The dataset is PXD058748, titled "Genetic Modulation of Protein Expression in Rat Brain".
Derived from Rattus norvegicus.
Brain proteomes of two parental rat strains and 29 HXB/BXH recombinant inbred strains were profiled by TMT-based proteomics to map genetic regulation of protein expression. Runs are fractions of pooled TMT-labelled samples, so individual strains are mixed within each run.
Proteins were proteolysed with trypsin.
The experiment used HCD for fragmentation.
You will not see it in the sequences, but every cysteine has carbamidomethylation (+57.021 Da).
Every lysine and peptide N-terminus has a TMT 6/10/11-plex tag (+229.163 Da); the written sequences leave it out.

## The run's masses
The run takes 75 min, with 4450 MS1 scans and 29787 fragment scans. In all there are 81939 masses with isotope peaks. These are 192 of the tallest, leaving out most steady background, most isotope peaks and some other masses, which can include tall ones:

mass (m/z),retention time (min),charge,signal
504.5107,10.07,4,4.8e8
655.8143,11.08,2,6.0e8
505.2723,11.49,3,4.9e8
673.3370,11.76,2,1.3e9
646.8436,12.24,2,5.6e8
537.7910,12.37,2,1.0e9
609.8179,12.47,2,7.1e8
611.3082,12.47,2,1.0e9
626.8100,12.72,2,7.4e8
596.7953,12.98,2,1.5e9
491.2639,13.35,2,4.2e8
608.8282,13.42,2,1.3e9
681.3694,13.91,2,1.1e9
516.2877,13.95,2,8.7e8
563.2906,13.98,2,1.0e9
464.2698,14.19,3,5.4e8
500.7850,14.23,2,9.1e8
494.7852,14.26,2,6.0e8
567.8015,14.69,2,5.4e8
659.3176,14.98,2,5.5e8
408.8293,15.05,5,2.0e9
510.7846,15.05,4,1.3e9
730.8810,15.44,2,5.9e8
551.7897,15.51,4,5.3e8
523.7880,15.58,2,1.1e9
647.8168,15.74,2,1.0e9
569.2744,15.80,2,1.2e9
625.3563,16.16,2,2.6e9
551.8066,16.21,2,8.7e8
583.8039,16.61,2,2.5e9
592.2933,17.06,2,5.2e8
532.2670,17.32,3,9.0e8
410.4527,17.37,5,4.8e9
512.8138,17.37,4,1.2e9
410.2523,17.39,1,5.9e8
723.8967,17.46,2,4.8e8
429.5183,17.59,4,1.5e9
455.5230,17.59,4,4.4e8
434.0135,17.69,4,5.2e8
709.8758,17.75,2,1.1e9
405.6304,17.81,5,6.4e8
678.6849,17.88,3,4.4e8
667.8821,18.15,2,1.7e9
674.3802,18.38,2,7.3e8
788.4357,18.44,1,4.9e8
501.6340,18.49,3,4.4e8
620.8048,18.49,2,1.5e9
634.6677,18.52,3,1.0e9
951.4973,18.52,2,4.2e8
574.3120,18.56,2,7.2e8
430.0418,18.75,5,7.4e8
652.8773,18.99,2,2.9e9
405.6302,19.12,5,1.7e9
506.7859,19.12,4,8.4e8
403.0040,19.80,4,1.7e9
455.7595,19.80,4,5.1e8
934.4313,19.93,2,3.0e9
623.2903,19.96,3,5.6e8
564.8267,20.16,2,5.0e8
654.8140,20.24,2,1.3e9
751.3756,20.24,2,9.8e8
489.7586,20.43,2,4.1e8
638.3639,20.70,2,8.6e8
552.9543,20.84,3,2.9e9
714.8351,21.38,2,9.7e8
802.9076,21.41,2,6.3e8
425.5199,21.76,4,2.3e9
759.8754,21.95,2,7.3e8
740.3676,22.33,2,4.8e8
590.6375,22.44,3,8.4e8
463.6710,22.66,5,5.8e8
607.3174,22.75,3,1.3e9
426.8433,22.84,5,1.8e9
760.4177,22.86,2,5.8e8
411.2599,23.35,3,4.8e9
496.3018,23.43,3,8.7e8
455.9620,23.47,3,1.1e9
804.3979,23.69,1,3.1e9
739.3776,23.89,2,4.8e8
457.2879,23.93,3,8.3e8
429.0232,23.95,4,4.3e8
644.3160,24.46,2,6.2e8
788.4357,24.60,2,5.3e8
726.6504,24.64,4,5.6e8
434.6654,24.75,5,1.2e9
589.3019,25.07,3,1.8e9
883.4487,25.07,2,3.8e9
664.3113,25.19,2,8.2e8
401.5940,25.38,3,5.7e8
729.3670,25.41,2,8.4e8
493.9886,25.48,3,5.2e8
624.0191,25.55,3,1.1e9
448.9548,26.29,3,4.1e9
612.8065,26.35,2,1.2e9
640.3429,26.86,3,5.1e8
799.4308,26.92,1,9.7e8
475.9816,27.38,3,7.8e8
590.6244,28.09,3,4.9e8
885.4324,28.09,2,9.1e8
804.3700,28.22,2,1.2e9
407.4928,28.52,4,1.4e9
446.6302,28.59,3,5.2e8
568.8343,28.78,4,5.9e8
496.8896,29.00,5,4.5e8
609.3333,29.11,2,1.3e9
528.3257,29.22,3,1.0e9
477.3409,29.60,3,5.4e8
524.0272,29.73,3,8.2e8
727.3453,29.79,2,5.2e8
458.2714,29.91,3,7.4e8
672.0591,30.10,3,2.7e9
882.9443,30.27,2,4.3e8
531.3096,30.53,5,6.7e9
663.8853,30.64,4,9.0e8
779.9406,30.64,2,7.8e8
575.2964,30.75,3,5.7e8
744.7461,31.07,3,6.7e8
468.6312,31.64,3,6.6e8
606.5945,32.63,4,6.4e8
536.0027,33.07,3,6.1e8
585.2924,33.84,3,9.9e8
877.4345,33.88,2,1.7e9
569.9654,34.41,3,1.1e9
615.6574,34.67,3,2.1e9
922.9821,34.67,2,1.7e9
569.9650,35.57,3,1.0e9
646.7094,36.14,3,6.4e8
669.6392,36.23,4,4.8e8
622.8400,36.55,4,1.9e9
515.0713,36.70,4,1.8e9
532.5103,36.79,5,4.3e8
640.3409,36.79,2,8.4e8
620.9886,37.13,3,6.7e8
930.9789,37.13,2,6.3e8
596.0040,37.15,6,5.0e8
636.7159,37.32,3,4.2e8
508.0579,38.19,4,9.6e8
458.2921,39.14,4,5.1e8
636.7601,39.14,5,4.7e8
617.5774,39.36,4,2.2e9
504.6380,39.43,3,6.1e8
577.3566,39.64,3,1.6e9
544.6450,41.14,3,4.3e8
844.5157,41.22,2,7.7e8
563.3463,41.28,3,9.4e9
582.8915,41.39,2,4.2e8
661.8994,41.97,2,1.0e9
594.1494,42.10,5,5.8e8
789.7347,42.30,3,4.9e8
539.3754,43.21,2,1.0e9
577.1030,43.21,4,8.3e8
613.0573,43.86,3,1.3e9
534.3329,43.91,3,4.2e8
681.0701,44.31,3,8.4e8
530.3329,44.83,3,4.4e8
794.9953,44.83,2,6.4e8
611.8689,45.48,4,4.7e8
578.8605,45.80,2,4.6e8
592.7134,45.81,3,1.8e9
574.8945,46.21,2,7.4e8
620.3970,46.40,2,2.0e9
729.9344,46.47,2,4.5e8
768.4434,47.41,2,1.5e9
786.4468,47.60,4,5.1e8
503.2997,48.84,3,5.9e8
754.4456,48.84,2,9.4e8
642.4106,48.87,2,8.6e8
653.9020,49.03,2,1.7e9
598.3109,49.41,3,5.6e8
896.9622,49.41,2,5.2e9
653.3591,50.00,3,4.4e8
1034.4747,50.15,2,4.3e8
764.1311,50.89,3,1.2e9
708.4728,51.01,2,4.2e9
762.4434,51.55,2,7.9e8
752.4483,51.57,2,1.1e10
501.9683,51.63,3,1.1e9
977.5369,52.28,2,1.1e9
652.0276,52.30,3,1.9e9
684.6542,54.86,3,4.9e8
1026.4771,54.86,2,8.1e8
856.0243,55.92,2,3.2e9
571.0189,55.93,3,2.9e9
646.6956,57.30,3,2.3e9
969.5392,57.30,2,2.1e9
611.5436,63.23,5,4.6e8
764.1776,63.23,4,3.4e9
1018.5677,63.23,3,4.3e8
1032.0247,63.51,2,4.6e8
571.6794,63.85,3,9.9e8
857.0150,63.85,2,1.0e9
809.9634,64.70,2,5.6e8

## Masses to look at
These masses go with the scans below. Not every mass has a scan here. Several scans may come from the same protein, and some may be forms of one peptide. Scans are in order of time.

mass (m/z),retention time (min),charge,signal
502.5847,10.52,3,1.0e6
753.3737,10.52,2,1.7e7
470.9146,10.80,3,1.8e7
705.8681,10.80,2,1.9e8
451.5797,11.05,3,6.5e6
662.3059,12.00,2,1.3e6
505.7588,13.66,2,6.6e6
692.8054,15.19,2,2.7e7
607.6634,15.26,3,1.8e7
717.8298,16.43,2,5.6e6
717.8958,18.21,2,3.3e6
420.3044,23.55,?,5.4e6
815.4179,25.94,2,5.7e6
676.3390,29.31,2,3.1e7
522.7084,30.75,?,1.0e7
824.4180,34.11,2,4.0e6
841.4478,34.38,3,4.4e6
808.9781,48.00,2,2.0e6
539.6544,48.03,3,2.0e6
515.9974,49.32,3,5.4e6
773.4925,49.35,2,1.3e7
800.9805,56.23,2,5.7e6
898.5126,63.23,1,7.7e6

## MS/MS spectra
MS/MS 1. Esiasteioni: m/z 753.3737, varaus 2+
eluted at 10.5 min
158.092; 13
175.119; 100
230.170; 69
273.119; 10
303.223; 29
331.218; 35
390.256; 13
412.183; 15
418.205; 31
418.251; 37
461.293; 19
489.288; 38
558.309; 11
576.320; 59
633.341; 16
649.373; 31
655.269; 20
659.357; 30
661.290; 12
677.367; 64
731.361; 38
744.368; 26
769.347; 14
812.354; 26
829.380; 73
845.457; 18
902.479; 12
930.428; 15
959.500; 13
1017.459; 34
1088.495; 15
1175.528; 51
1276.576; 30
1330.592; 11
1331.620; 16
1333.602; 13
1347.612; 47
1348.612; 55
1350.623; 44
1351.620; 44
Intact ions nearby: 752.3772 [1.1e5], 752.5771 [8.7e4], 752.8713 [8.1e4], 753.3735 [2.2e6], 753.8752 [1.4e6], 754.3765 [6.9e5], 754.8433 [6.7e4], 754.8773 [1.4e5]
Best match: TSASTPAGGEQDR (confidence 99%)
Assignments:
| m/z | ion |
|---|---|
| 175.119 | y1 |
| 829.380 | y8 |
| 230.170 | whole tag |
| 677.367 | b5 |
| 576.320 | b4 |
| 1175.528 | y12 |
| 489.288 | b3 |
| 418.251 | b2 |
| 331.218 | b1 |
| 1017.459 | y10 |
| 418.205 | y3 |
| 649.373 | a5 |
| 659.357 | b5-H2O |
| 303.223 | a1 |
| 744.368 | p-H2O^2+ |
| 812.354 | y8-NH3 |
| 461.293 | a3 |
| 845.457 | b7 |
| 1331.620 | b12 |
| 930.428 | y9 |
| 412.183 | PAGGE internal |
| 1088.495 | y11 |
| 959.500 | b9 |
| 390.256 | a2 |
| 158.092 | y1-NH3 |
| 661.290 | y6 |
| 902.479 | b8 |
| 558.309 | b4-H2O |
| 273.119 | y2-NH3 |

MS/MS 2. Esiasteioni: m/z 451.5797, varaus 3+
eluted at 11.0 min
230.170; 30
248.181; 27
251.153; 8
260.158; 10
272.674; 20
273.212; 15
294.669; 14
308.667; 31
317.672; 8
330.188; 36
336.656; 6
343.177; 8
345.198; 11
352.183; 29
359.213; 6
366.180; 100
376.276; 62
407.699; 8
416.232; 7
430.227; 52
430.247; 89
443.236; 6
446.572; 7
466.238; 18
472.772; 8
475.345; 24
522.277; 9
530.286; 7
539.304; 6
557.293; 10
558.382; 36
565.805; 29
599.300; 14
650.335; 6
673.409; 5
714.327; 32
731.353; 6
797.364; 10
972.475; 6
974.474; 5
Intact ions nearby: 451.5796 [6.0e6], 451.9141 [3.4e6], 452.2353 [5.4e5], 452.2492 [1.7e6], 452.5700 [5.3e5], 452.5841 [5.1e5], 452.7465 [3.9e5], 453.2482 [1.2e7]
Best match: DRDDM(+15.99)VK (confidence 99%)
Assignments:
| m/z | ion |
|---|---|
| 366.180 | b4^2+ |
| 430.247 | p-CH4SO^3+ |
| 376.276 | y1 |
| 558.382 | y3-CH4SO |
| 714.327 | b4-NH3 |
| 308.667 | b3^2+ |
| 230.170 | whole tag |
| 475.345 | y2 |
| 599.300 | b3-NH3 |
| 345.198 | b1 |
| 251.153 | b2^2+ |
| 731.353 | b4 |
| 673.409 | y4-CH4SO |

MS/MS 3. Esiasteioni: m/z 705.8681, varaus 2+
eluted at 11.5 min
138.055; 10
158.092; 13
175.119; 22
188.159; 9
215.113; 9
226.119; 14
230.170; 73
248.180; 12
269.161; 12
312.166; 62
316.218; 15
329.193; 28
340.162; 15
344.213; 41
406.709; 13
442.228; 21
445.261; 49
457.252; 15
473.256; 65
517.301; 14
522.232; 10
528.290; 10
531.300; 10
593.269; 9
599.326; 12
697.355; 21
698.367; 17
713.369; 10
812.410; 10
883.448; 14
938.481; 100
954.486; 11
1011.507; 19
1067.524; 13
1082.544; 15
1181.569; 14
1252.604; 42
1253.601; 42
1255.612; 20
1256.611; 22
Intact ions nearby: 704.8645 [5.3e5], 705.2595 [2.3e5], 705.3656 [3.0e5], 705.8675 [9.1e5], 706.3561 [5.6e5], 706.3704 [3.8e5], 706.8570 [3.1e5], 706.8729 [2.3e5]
Best match: NEPQNAAGAPGR (confidence 99%)
Assignments:
| m/z | ion |
|---|---|
| 938.481 | y10 |
| 230.170 | whole tag |
| 473.256 | b2 |
| 312.166 | y3-NH3 |
| 445.261 | a2 |
| 344.213 | b1 |
| 329.193 | y3 |
| 175.119 | y1 |
| 697.355 | p-NH3^2+ |
| 1011.507 | b8 |
| 698.367 | b4 |
| 316.218 | a1 |
| 340.162 | PQN internal |
| 1082.544 | b9 |
| 457.252 | y5 |
| 883.448 | b6 |
| 226.119 | PQ internal |
| 1067.524 | y11 |
| 158.092 | y1-NH3 |
| 599.326 | y7 |
| 954.486 | b7 |
| 528.290 | y6 |
| 812.410 | b5 |
| 713.369 | y8 |
| 215.113 | y2-NH3 |

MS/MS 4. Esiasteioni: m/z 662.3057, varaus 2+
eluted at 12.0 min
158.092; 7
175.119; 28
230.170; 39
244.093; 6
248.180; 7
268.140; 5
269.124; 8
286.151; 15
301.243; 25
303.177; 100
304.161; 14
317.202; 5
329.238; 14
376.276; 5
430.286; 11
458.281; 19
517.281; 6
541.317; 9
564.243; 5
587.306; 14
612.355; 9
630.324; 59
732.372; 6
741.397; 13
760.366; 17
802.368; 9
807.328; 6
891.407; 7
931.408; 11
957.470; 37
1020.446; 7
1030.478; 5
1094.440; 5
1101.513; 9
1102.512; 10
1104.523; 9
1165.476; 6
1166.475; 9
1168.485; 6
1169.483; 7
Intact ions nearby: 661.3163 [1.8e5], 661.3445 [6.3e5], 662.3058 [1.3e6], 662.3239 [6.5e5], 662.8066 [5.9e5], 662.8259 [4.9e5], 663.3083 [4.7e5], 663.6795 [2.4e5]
Best match: SAEGGEMEER (confidence 99%)
Assignments:
| m/z | ion |
|---|---|
| 230.170 | whole tag |
| 175.119 | y1 |
| 760.366 | b6 |
| 286.151 | y2-H2O |
| 304.161 | y2 |
| 158.092 | y1-NH3 |
| 1020.446 | b8 |
| 891.407 | b7 |
| 807.328 | y7 |
| 732.372 | a6 |
| 517.281 | b3 |
| 317.202 | b1 |
| 564.243 | y4 |

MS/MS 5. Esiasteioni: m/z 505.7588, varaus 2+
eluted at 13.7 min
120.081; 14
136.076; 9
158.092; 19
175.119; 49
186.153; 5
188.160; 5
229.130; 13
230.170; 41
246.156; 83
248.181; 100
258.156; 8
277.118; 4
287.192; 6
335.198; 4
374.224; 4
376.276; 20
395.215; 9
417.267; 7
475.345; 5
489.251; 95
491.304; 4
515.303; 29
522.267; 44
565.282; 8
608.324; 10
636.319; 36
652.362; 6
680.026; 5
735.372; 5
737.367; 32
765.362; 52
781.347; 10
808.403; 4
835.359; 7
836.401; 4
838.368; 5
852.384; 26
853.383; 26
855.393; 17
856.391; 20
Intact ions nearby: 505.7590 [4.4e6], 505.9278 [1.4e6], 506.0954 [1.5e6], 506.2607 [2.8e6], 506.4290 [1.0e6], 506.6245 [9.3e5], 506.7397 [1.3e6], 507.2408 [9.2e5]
Best match: GSDFEAR (confidence 99%)
Assignments:
| m/z | ion |
|---|---|
| 489.251 | b3 |
| 246.156 | y2 |
| 765.362 | b5 |
| 175.119 | y1 |
| 522.267 | y4 |
| 230.170 | whole tag |
| 636.319 | b4 |
| 737.367 | a5 |
| 158.092 | y1-NH3 |
| 120.081 | imm(F) |
| 229.130 | y2-NH3 |
| 608.324 | a4 |
| 287.192 | b1 |
| 808.403 | a6 |
| 374.224 | b2 |
| 277.118 | FE internal |
| 836.401 | b6 |

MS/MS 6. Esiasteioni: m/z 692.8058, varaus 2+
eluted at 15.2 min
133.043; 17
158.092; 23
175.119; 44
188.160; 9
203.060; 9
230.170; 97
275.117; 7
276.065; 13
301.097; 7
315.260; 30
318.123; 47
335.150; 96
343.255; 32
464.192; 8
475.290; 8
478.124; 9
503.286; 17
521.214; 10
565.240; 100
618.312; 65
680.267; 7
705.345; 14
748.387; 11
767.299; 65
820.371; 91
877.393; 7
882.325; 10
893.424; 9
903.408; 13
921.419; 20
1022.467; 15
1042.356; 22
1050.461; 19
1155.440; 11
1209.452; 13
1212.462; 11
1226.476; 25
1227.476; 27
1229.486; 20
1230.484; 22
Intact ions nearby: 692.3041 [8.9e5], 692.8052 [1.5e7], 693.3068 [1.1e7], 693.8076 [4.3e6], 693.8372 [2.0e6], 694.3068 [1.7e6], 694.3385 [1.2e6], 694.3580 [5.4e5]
Best match: LCDSDTECR (confidence 99%)
Assignments:
| m/z | ion |
|---|---|
| 565.240 | y4 |
| 230.170 | whole tag |
| 335.150 | y2 |
| 820.371 | b5 |
| 618.312 | b3 |
| 767.299 | y6 |
| 318.123 | y2-NH3 |
| 175.119 | y1 |
| 343.255 | b1 |
| 315.260 | a1 |
| 158.092 | y1-NH3 |
| 1042.356 | y8 |
| 921.419 | b6 |
| 1050.461 | b7 |
| 133.043 | imm(C(cam)) |
| 503.286 | b2 |
| 1022.467 | a7 |
| 705.345 | b4 |
| 903.408 | b6-H2O |
| 276.065 | CD internal |
| 882.325 | y7 |
| 478.124 | CDSD internal |
| 893.424 | a6 |
| 475.290 | a2 |
| 464.192 | y3 |
| 680.267 | y5 |

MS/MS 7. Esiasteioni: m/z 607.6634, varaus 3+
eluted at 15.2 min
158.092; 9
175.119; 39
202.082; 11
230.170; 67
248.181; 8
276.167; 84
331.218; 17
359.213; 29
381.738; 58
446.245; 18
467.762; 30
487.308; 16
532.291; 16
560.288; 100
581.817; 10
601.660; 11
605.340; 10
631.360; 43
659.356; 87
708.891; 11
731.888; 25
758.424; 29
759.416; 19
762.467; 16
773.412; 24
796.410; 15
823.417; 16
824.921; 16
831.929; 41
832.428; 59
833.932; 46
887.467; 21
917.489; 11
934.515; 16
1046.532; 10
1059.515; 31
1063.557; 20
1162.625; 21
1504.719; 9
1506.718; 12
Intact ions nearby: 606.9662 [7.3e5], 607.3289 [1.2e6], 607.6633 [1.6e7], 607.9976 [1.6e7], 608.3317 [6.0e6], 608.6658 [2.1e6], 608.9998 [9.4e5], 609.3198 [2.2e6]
Best match: ESNVVEGDKETR (confidence 99%)
Assignments:
| m/z | ion |
|---|---|
| 560.288 | b3 |
| 659.356 | b4 |
| 276.167 | y2 |
| 230.170 | whole tag |
| 381.738 | y4^2+ |
| 631.360 | a4 |
| 175.119 | y1 |
| 1059.515 | b8 |
| 467.762 | y6^2+ |
| 359.213 | b1 |
| 758.424 | b5 |
| 731.888 | y11^2+ |
| 773.412 | b10^2+ |
| 887.467 | b6 |
| 1162.625 | y8 |
| 1063.557 | y7 |
| 446.245 | b2 |
| 331.218 | a1 |
| 487.308 | KE internal |
| 934.515 | y6 |
| 762.467 | y4 |
| 917.489 | y6-NH3 |
| 708.891 | b9^2+ |
| 202.082 | SN internal |
| 601.660 | p-H2O^3+ |
| 581.817 | y8^2+ |
| 1046.532 | y7-NH3 |
| 158.092 | y1-NH3 |

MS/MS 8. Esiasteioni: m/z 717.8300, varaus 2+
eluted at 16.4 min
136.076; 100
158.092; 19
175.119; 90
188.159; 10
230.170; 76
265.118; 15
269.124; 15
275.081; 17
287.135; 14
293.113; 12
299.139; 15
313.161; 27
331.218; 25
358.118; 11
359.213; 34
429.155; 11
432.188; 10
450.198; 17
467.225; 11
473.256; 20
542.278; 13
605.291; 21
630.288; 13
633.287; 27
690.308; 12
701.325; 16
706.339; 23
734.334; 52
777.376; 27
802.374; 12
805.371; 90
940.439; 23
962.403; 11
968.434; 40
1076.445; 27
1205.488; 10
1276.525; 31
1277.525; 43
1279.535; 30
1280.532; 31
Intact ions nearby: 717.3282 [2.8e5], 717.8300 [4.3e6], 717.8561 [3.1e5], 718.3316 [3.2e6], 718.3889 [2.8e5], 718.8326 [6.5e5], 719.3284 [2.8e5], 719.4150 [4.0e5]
Best match: ENCTAYYER (confidence 99%)
Assignments:
| m/z | ion |
|---|---|
| 136.076 | imm(Y) |
| 175.119 | y1 |
| 805.371 | b5 |
| 230.170 | whole tag |
| 734.334 | b4 |
| 968.434 | b6 |
| 359.213 | b1 |
| 633.287 | b3 |
| 1076.445 | y8 |
| 777.376 | a5 |
| 331.218 | a1 |
| 940.439 | a6 |
| 706.339 | a4 |
| 605.291 | a3 |
| 473.256 | b2 |
| 158.092 | y1-NH3 |
| 275.081 | NC internal |
| 450.198 | y3-NH3 |
| 701.325 | y5 |
| 265.118 | YE-CO internal |
| 287.135 | y2-NH3 |
| 630.288 | y4 |
| 293.113 | YE internal |
| 802.374 | y6 |
| 467.225 | y3 |
| 962.403 | y7 |

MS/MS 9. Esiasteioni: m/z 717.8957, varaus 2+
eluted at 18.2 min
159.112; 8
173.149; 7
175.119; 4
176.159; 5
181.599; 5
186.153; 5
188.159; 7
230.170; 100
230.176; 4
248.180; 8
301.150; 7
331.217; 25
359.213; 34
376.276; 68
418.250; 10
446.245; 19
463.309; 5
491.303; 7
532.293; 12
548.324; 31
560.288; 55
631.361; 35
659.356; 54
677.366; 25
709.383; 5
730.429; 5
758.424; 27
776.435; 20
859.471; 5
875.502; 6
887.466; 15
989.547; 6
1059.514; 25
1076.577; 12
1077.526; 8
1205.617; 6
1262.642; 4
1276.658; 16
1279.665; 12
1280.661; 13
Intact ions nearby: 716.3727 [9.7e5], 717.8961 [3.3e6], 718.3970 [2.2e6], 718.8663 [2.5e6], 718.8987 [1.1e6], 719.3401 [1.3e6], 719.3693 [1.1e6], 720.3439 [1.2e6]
Against scan 7, this peptide measures about 386.19 Da lighter. The peaks in common include scan 7's b1, b2, b3, b4, b5, b6 and b8. Shifted by that mass: scan 7's y4 to 376.276 (y1 here), y6 to 548.324 (y3 here), y7 to 677.366 (y4 here), y8 to 776.435 (y5 here).
Best match: ESNVVEGDK (confidence 99%)
Assignments:
| m/z | ion |
|---|---|
| 230.170 | whole tag |
| 376.276 | y1 |
| 560.288 | b3 |
| 659.356 | b4 |
| 631.361 | a4 |
| 359.213 | b1 |
| 548.324 | y3 |
| 758.424 | b5 |
| 331.217 | a1 |
| 677.366 | y4 |
| 1059.514 | b8 |
| 776.435 | y5 |
| 446.245 | b2 |
| 887.466 | b6 |
| 532.293 | a3 |
| 1076.577 | y8 |
| 418.250 | a2 |
| 491.303 | y2 |
| 301.150 | SNV internal |
| 989.547 | y7 |
| 875.502 | y6 |
| 709.383 | p-NH3^2+ |
| 730.429 | a5 |
| 859.471 | a6 |

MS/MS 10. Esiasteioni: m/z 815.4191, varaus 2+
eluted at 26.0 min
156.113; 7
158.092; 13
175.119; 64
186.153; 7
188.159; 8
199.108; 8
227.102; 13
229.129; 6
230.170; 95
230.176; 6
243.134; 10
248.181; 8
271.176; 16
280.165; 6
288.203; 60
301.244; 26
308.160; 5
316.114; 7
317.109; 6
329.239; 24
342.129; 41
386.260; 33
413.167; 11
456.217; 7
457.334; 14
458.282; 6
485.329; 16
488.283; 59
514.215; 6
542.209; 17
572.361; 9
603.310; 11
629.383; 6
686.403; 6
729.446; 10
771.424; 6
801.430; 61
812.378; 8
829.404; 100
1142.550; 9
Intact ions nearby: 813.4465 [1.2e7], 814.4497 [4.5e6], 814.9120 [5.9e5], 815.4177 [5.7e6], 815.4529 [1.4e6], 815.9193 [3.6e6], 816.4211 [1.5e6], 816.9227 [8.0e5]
Best match: VGVSGGDPEDAEIR (confidence 99%)
Assignments:
| m/z | ion |
|---|---|
| 829.404 | y7 |
| 230.170 | whole tag |
| 175.119 | y1 |
| 801.430 | b7 |
| 288.203 | y2 |
| 488.283 | y4 |
| 342.129 | DPE internal |
| 386.260 | b2 |
| 301.244 | a1 |
| 329.239 | b1 |
| 542.209 | PEDAE internal |
| 485.329 | b3 |
| 271.176 | y2-NH3 |
| 457.334 | a3 |
| 227.102 | PE internal |
| 158.092 | y1-NH3 |
| 413.167 | PEDA internal |
| 603.310 | y5 |
| 243.134 | EI internal |
| 1142.550 | b10 |
| 572.361 | b4 |
| 199.108 | PE-CO internal |
| 812.378 | y7-NH3 |
| 316.114 | EDA internal |
| 317.109 | SGGD internal |
| 686.403 | b6 |
| 629.383 | b5 |

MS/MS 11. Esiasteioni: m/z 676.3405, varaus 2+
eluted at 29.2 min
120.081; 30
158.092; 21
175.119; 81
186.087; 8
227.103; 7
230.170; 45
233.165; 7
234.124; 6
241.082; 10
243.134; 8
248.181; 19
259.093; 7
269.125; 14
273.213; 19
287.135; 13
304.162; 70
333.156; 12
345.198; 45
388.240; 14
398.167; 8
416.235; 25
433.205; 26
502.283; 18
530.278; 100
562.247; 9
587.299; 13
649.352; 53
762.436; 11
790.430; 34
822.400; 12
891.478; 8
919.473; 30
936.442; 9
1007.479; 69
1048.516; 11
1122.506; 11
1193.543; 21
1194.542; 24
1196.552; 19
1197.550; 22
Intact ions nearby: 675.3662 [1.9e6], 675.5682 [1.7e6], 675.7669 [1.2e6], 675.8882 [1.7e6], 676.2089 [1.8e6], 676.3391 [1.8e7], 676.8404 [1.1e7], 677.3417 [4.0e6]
Best match: DANFLEEER (confidence 99%)
Assignments:
| m/z | ion |
|---|---|
| 530.278 | b3 |
| 175.119 | y1 |
| 304.162 | y2 |
| 1007.479 | y8 |
| 345.198 | b1 |
| 230.170 | whole tag |
| 790.430 | b5 |
| 919.473 | b6 |
| 120.081 | imm(F) |
| 433.205 | y3 |
| 416.235 | b2 |
| 158.092 | y1-NH3 |
| 502.283 | a3 |
| 388.240 | a2 |
| 287.135 | y2-NH3 |
| 822.400 | y6 |
| 333.156 | ANF internal |
| 762.436 | a5 |
| 1048.516 | b7 |
| 241.082 | EE-H2O internal |
| 562.247 | y4 |
| 936.442 | y7 |
| 891.478 | a6 |
| 186.087 | AN internal |
| 243.134 | LE internal |
| 259.093 | EE internal |

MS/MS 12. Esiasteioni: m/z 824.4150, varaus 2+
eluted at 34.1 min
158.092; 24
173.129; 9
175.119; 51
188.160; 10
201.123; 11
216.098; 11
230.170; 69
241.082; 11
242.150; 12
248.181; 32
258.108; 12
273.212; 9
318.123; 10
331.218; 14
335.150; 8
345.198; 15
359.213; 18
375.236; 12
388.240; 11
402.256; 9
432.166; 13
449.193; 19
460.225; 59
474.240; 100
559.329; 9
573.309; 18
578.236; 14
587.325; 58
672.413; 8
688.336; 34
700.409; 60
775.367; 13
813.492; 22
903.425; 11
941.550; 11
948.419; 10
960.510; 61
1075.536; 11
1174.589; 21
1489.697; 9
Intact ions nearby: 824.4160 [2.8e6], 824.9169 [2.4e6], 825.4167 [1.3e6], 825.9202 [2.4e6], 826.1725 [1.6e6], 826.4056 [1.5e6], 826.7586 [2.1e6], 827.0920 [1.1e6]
Best match: EDLLLQEENCR (confidence 99%)
Assignments:
| m/z | ion |
|---|---|
| 474.240 | b2 |
| 230.170 | whole tag |
| 700.409 | b4 |
| 587.325 | b3 |
| 175.119 | y1 |
| 158.092 | y1-NH3 |
| 813.492 | b5 |
| 1174.589 | y9 |
| 449.193 | y3 |
| 359.213 | b1 |
| 578.236 | y4 |
| 331.218 | a1 |
| 432.166 | y3-NH3 |
| 242.150 | LQ internal |
| 258.108 | QE internal |
| 941.550 | b6 |
| 318.123 | y2-NH3 |
| 948.419 | y7 |
| 559.329 | a3 |
| 335.150 | y2 |
| 672.413 | a4 |

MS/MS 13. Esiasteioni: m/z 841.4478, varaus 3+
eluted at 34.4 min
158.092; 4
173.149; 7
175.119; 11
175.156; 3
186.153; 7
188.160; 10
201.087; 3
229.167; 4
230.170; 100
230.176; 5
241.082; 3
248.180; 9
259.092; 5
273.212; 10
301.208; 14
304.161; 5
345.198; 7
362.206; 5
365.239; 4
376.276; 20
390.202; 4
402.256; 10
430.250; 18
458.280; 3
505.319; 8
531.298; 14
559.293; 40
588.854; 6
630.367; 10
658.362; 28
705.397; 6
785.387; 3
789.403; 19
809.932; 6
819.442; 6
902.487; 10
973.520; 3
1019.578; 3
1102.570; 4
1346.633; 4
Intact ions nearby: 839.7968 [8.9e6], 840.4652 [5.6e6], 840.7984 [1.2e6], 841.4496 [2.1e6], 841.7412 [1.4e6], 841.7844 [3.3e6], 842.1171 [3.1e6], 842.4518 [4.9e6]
Best match: AEEVMLAEEDKNAEEK (confidence 99%)
Assignments:
| m/z | ion |
|---|---|
| 230.170 | whole tag |
| 559.293 | b3 |
| 658.362 | b4 |
| 376.276 | y1 |
| 789.403 | b5 |
| 430.250 | b2 |
| 301.208 | b1 |
| 531.298 | a3 |
| 630.367 | a4 |
| 273.212 | a1 |
| 402.256 | a2 |
| 902.487 | b6 |
| 505.319 | y2 |
| 819.442 | y5 |
| 705.397 | y4 |
| 588.854 | y6^2+ |
| 259.092 | EE internal |
| 1346.633 | b10 |
| 1102.570 | b8 |
| 973.520 | b7 |
| 241.082 | EE-H2O internal |
| 201.087 | AE internal |

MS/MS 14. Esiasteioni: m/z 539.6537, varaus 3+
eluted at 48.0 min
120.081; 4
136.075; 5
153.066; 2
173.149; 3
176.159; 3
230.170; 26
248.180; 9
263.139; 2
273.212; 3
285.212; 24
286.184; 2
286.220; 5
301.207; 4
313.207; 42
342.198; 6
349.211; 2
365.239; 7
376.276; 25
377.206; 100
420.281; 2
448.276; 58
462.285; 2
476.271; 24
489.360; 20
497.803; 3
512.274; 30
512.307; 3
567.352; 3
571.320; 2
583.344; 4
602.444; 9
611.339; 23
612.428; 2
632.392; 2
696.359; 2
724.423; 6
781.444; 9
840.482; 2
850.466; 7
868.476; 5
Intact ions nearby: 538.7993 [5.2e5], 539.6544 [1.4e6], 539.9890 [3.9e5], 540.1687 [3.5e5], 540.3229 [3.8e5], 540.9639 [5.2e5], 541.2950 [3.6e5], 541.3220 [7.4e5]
Best match: AFYLGSM(+15.99)LIK (confidence 99%)
Assignments:
| m/z | ion |
|---|---|
| 448.276 | b2 |
| 230.170 | whole tag |
| 376.276 | y1 |
| 611.339 | b3 |
| 489.360 | y2 |
| 602.444 | y3 |
| 781.444 | b5 |
| 850.466 | b6-H2O |
| 724.423 | b4 |
| 868.476 | b6 |
| 136.075 | imm(Y) |
| 301.207 | b1 |
| 583.344 | a3 |
| 120.081 | imm(F) |
| 273.212 | a1 |
| 840.482 | a6 |
| 420.281 | a2 |

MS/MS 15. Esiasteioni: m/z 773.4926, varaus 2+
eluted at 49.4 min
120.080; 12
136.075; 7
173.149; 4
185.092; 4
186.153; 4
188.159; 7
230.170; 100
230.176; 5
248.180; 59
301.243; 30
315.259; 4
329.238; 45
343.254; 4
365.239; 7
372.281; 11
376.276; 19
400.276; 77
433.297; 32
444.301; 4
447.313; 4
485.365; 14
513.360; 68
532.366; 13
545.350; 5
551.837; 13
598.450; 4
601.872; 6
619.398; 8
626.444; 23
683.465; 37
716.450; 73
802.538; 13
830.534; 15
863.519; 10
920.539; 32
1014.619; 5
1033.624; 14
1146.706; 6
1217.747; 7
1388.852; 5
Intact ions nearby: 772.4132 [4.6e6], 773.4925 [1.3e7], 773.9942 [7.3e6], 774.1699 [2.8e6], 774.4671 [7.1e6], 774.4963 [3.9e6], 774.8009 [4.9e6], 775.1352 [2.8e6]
Best match: VALIGFPSVGK (confidence 99%)
Assignments:
| m/z | ion |
|---|---|
| 230.170 | whole tag |
| 400.276 | b2 |
| 716.450 | y5 |
| 513.360 | b3 |
| 329.238 | b1 |
| 683.465 | b5 |
| 433.297 | y2 |
| 920.539 | y7 |
| 301.243 | a1 |
| 626.444 | b4 |
| 376.276 | y1 |
| 830.534 | b6 |
| 485.365 | a3 |
| 1033.624 | y8 |
| 802.538 | a6 |
| 532.366 | y3 |
| 120.080 | imm(F) |
| 372.281 | a2 |
| 863.519 | y6 |
| 619.398 | y4 |
| 1217.747 | y10 |
| 1146.706 | y9 |
| 1014.619 | b8 |
| 185.092 | PS internal |
| 598.450 | a4 |

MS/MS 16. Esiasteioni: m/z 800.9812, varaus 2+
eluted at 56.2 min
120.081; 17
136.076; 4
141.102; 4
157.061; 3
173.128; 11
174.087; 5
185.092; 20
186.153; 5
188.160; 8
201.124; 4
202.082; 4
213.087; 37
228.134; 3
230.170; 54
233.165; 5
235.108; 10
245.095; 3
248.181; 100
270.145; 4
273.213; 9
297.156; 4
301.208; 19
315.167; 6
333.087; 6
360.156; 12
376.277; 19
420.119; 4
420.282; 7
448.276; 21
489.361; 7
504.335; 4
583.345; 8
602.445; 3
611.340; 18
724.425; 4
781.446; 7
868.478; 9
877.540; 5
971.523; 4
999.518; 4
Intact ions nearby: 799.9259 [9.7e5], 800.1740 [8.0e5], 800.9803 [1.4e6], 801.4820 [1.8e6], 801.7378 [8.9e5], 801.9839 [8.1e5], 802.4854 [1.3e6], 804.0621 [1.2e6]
Compared with scan 14, this peptide measures about 15.99 Da lighter. The peaks in common include scan 14's b2, b3, b4, b5, b6, y1, y2 and y3.
Best match: AFYLGSMLIK (confidence 99%)
Assignments:
| m/z | ion |
|---|---|
| 230.170 | whole tag |
| 448.276 | b2 |
| 301.208 | b1 |
| 376.277 | y1 |
| 611.340 | b3 |
| 120.081 | imm(F) |
| 273.213 | a1 |
| 868.478 | b6 |
| 583.345 | a3 |
| 489.361 | y2 |
| 781.446 | b5 |
| 420.282 | a2 |
| 877.540 | y6 |
| 999.518 | b7 |
| 724.425 | b4 |
| 136.076 | imm(Y) |
| 971.523 | a7 |
| 602.445 | y3 |

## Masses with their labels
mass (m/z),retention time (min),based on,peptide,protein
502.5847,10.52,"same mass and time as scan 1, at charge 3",TSASTPAGGEQDR,Cacna1b
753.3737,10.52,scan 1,TSASTPAGGEQDR,Cacna1b
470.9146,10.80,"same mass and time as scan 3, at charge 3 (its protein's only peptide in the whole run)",NEPQNAAGAPGR,Rab5c (rests on one peptide)
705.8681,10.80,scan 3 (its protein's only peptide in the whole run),NEPQNAAGAPGR,Rab5c (rests on one peptide)
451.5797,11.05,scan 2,DRDDM(+15.99)VK,Atp2b3
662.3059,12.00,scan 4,SAEGGEMEER,Atp2b3
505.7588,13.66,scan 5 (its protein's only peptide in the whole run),GSDFEAR,Acox3 (rests on one peptide)
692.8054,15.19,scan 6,LCDSDTECR,Cacna1b
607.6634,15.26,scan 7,ESNVVEGDKETR,Cacna1b
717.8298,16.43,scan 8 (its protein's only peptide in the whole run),ENCTAYYER,Comtd1 (rests on one peptide)
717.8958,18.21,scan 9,ESNVVEGDK,Cacna1b
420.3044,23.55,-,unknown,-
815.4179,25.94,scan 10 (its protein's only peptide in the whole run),VGVSGGDPEDAEIR,Man1a2 (rests on one peptide)
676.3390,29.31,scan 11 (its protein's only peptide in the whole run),DANFLEEER,Shank1 (rests on one peptide)
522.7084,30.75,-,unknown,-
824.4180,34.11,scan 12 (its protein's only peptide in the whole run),EDLLLQEENCR,Samd9l (rests on one peptide)
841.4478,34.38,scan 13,AEEVMLAEEDKNAEEK,Cacna1b
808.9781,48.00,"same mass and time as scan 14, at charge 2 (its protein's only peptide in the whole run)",AFYLGSM(+15.99)LIK,Anks1b (rests on one peptide)
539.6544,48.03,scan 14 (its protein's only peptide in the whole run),AFYLGSM(+15.99)LIK,Anks1b (rests on one peptide)
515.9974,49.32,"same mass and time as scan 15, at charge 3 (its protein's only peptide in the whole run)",VALIGFPSVGK,Drg2 (rests on one peptide)
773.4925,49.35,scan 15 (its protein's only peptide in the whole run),VALIGFPSVGK,Drg2 (rests on one peptide)
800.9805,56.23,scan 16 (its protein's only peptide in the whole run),AFYLGSMLIK,Anks1b (rests on one peptide)
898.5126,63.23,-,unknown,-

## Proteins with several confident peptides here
- Scans 1, 6, 7, 9 and 13: 5 peptides of Voltage-dependent N-type calcium channel subunit alpha-1B (Cacna1b, Q02294). These scans cover residues 276-284, 395-410, 861-873 and 1005-1016 of its 2336 residues.
- Scans 2 and 4: 2 peptides of Plasma membrane calcium-transporting ATPase 3 (Atp2b3, Q64568). These scans cover residues 336-345 and 626-632 of its 1258 residues.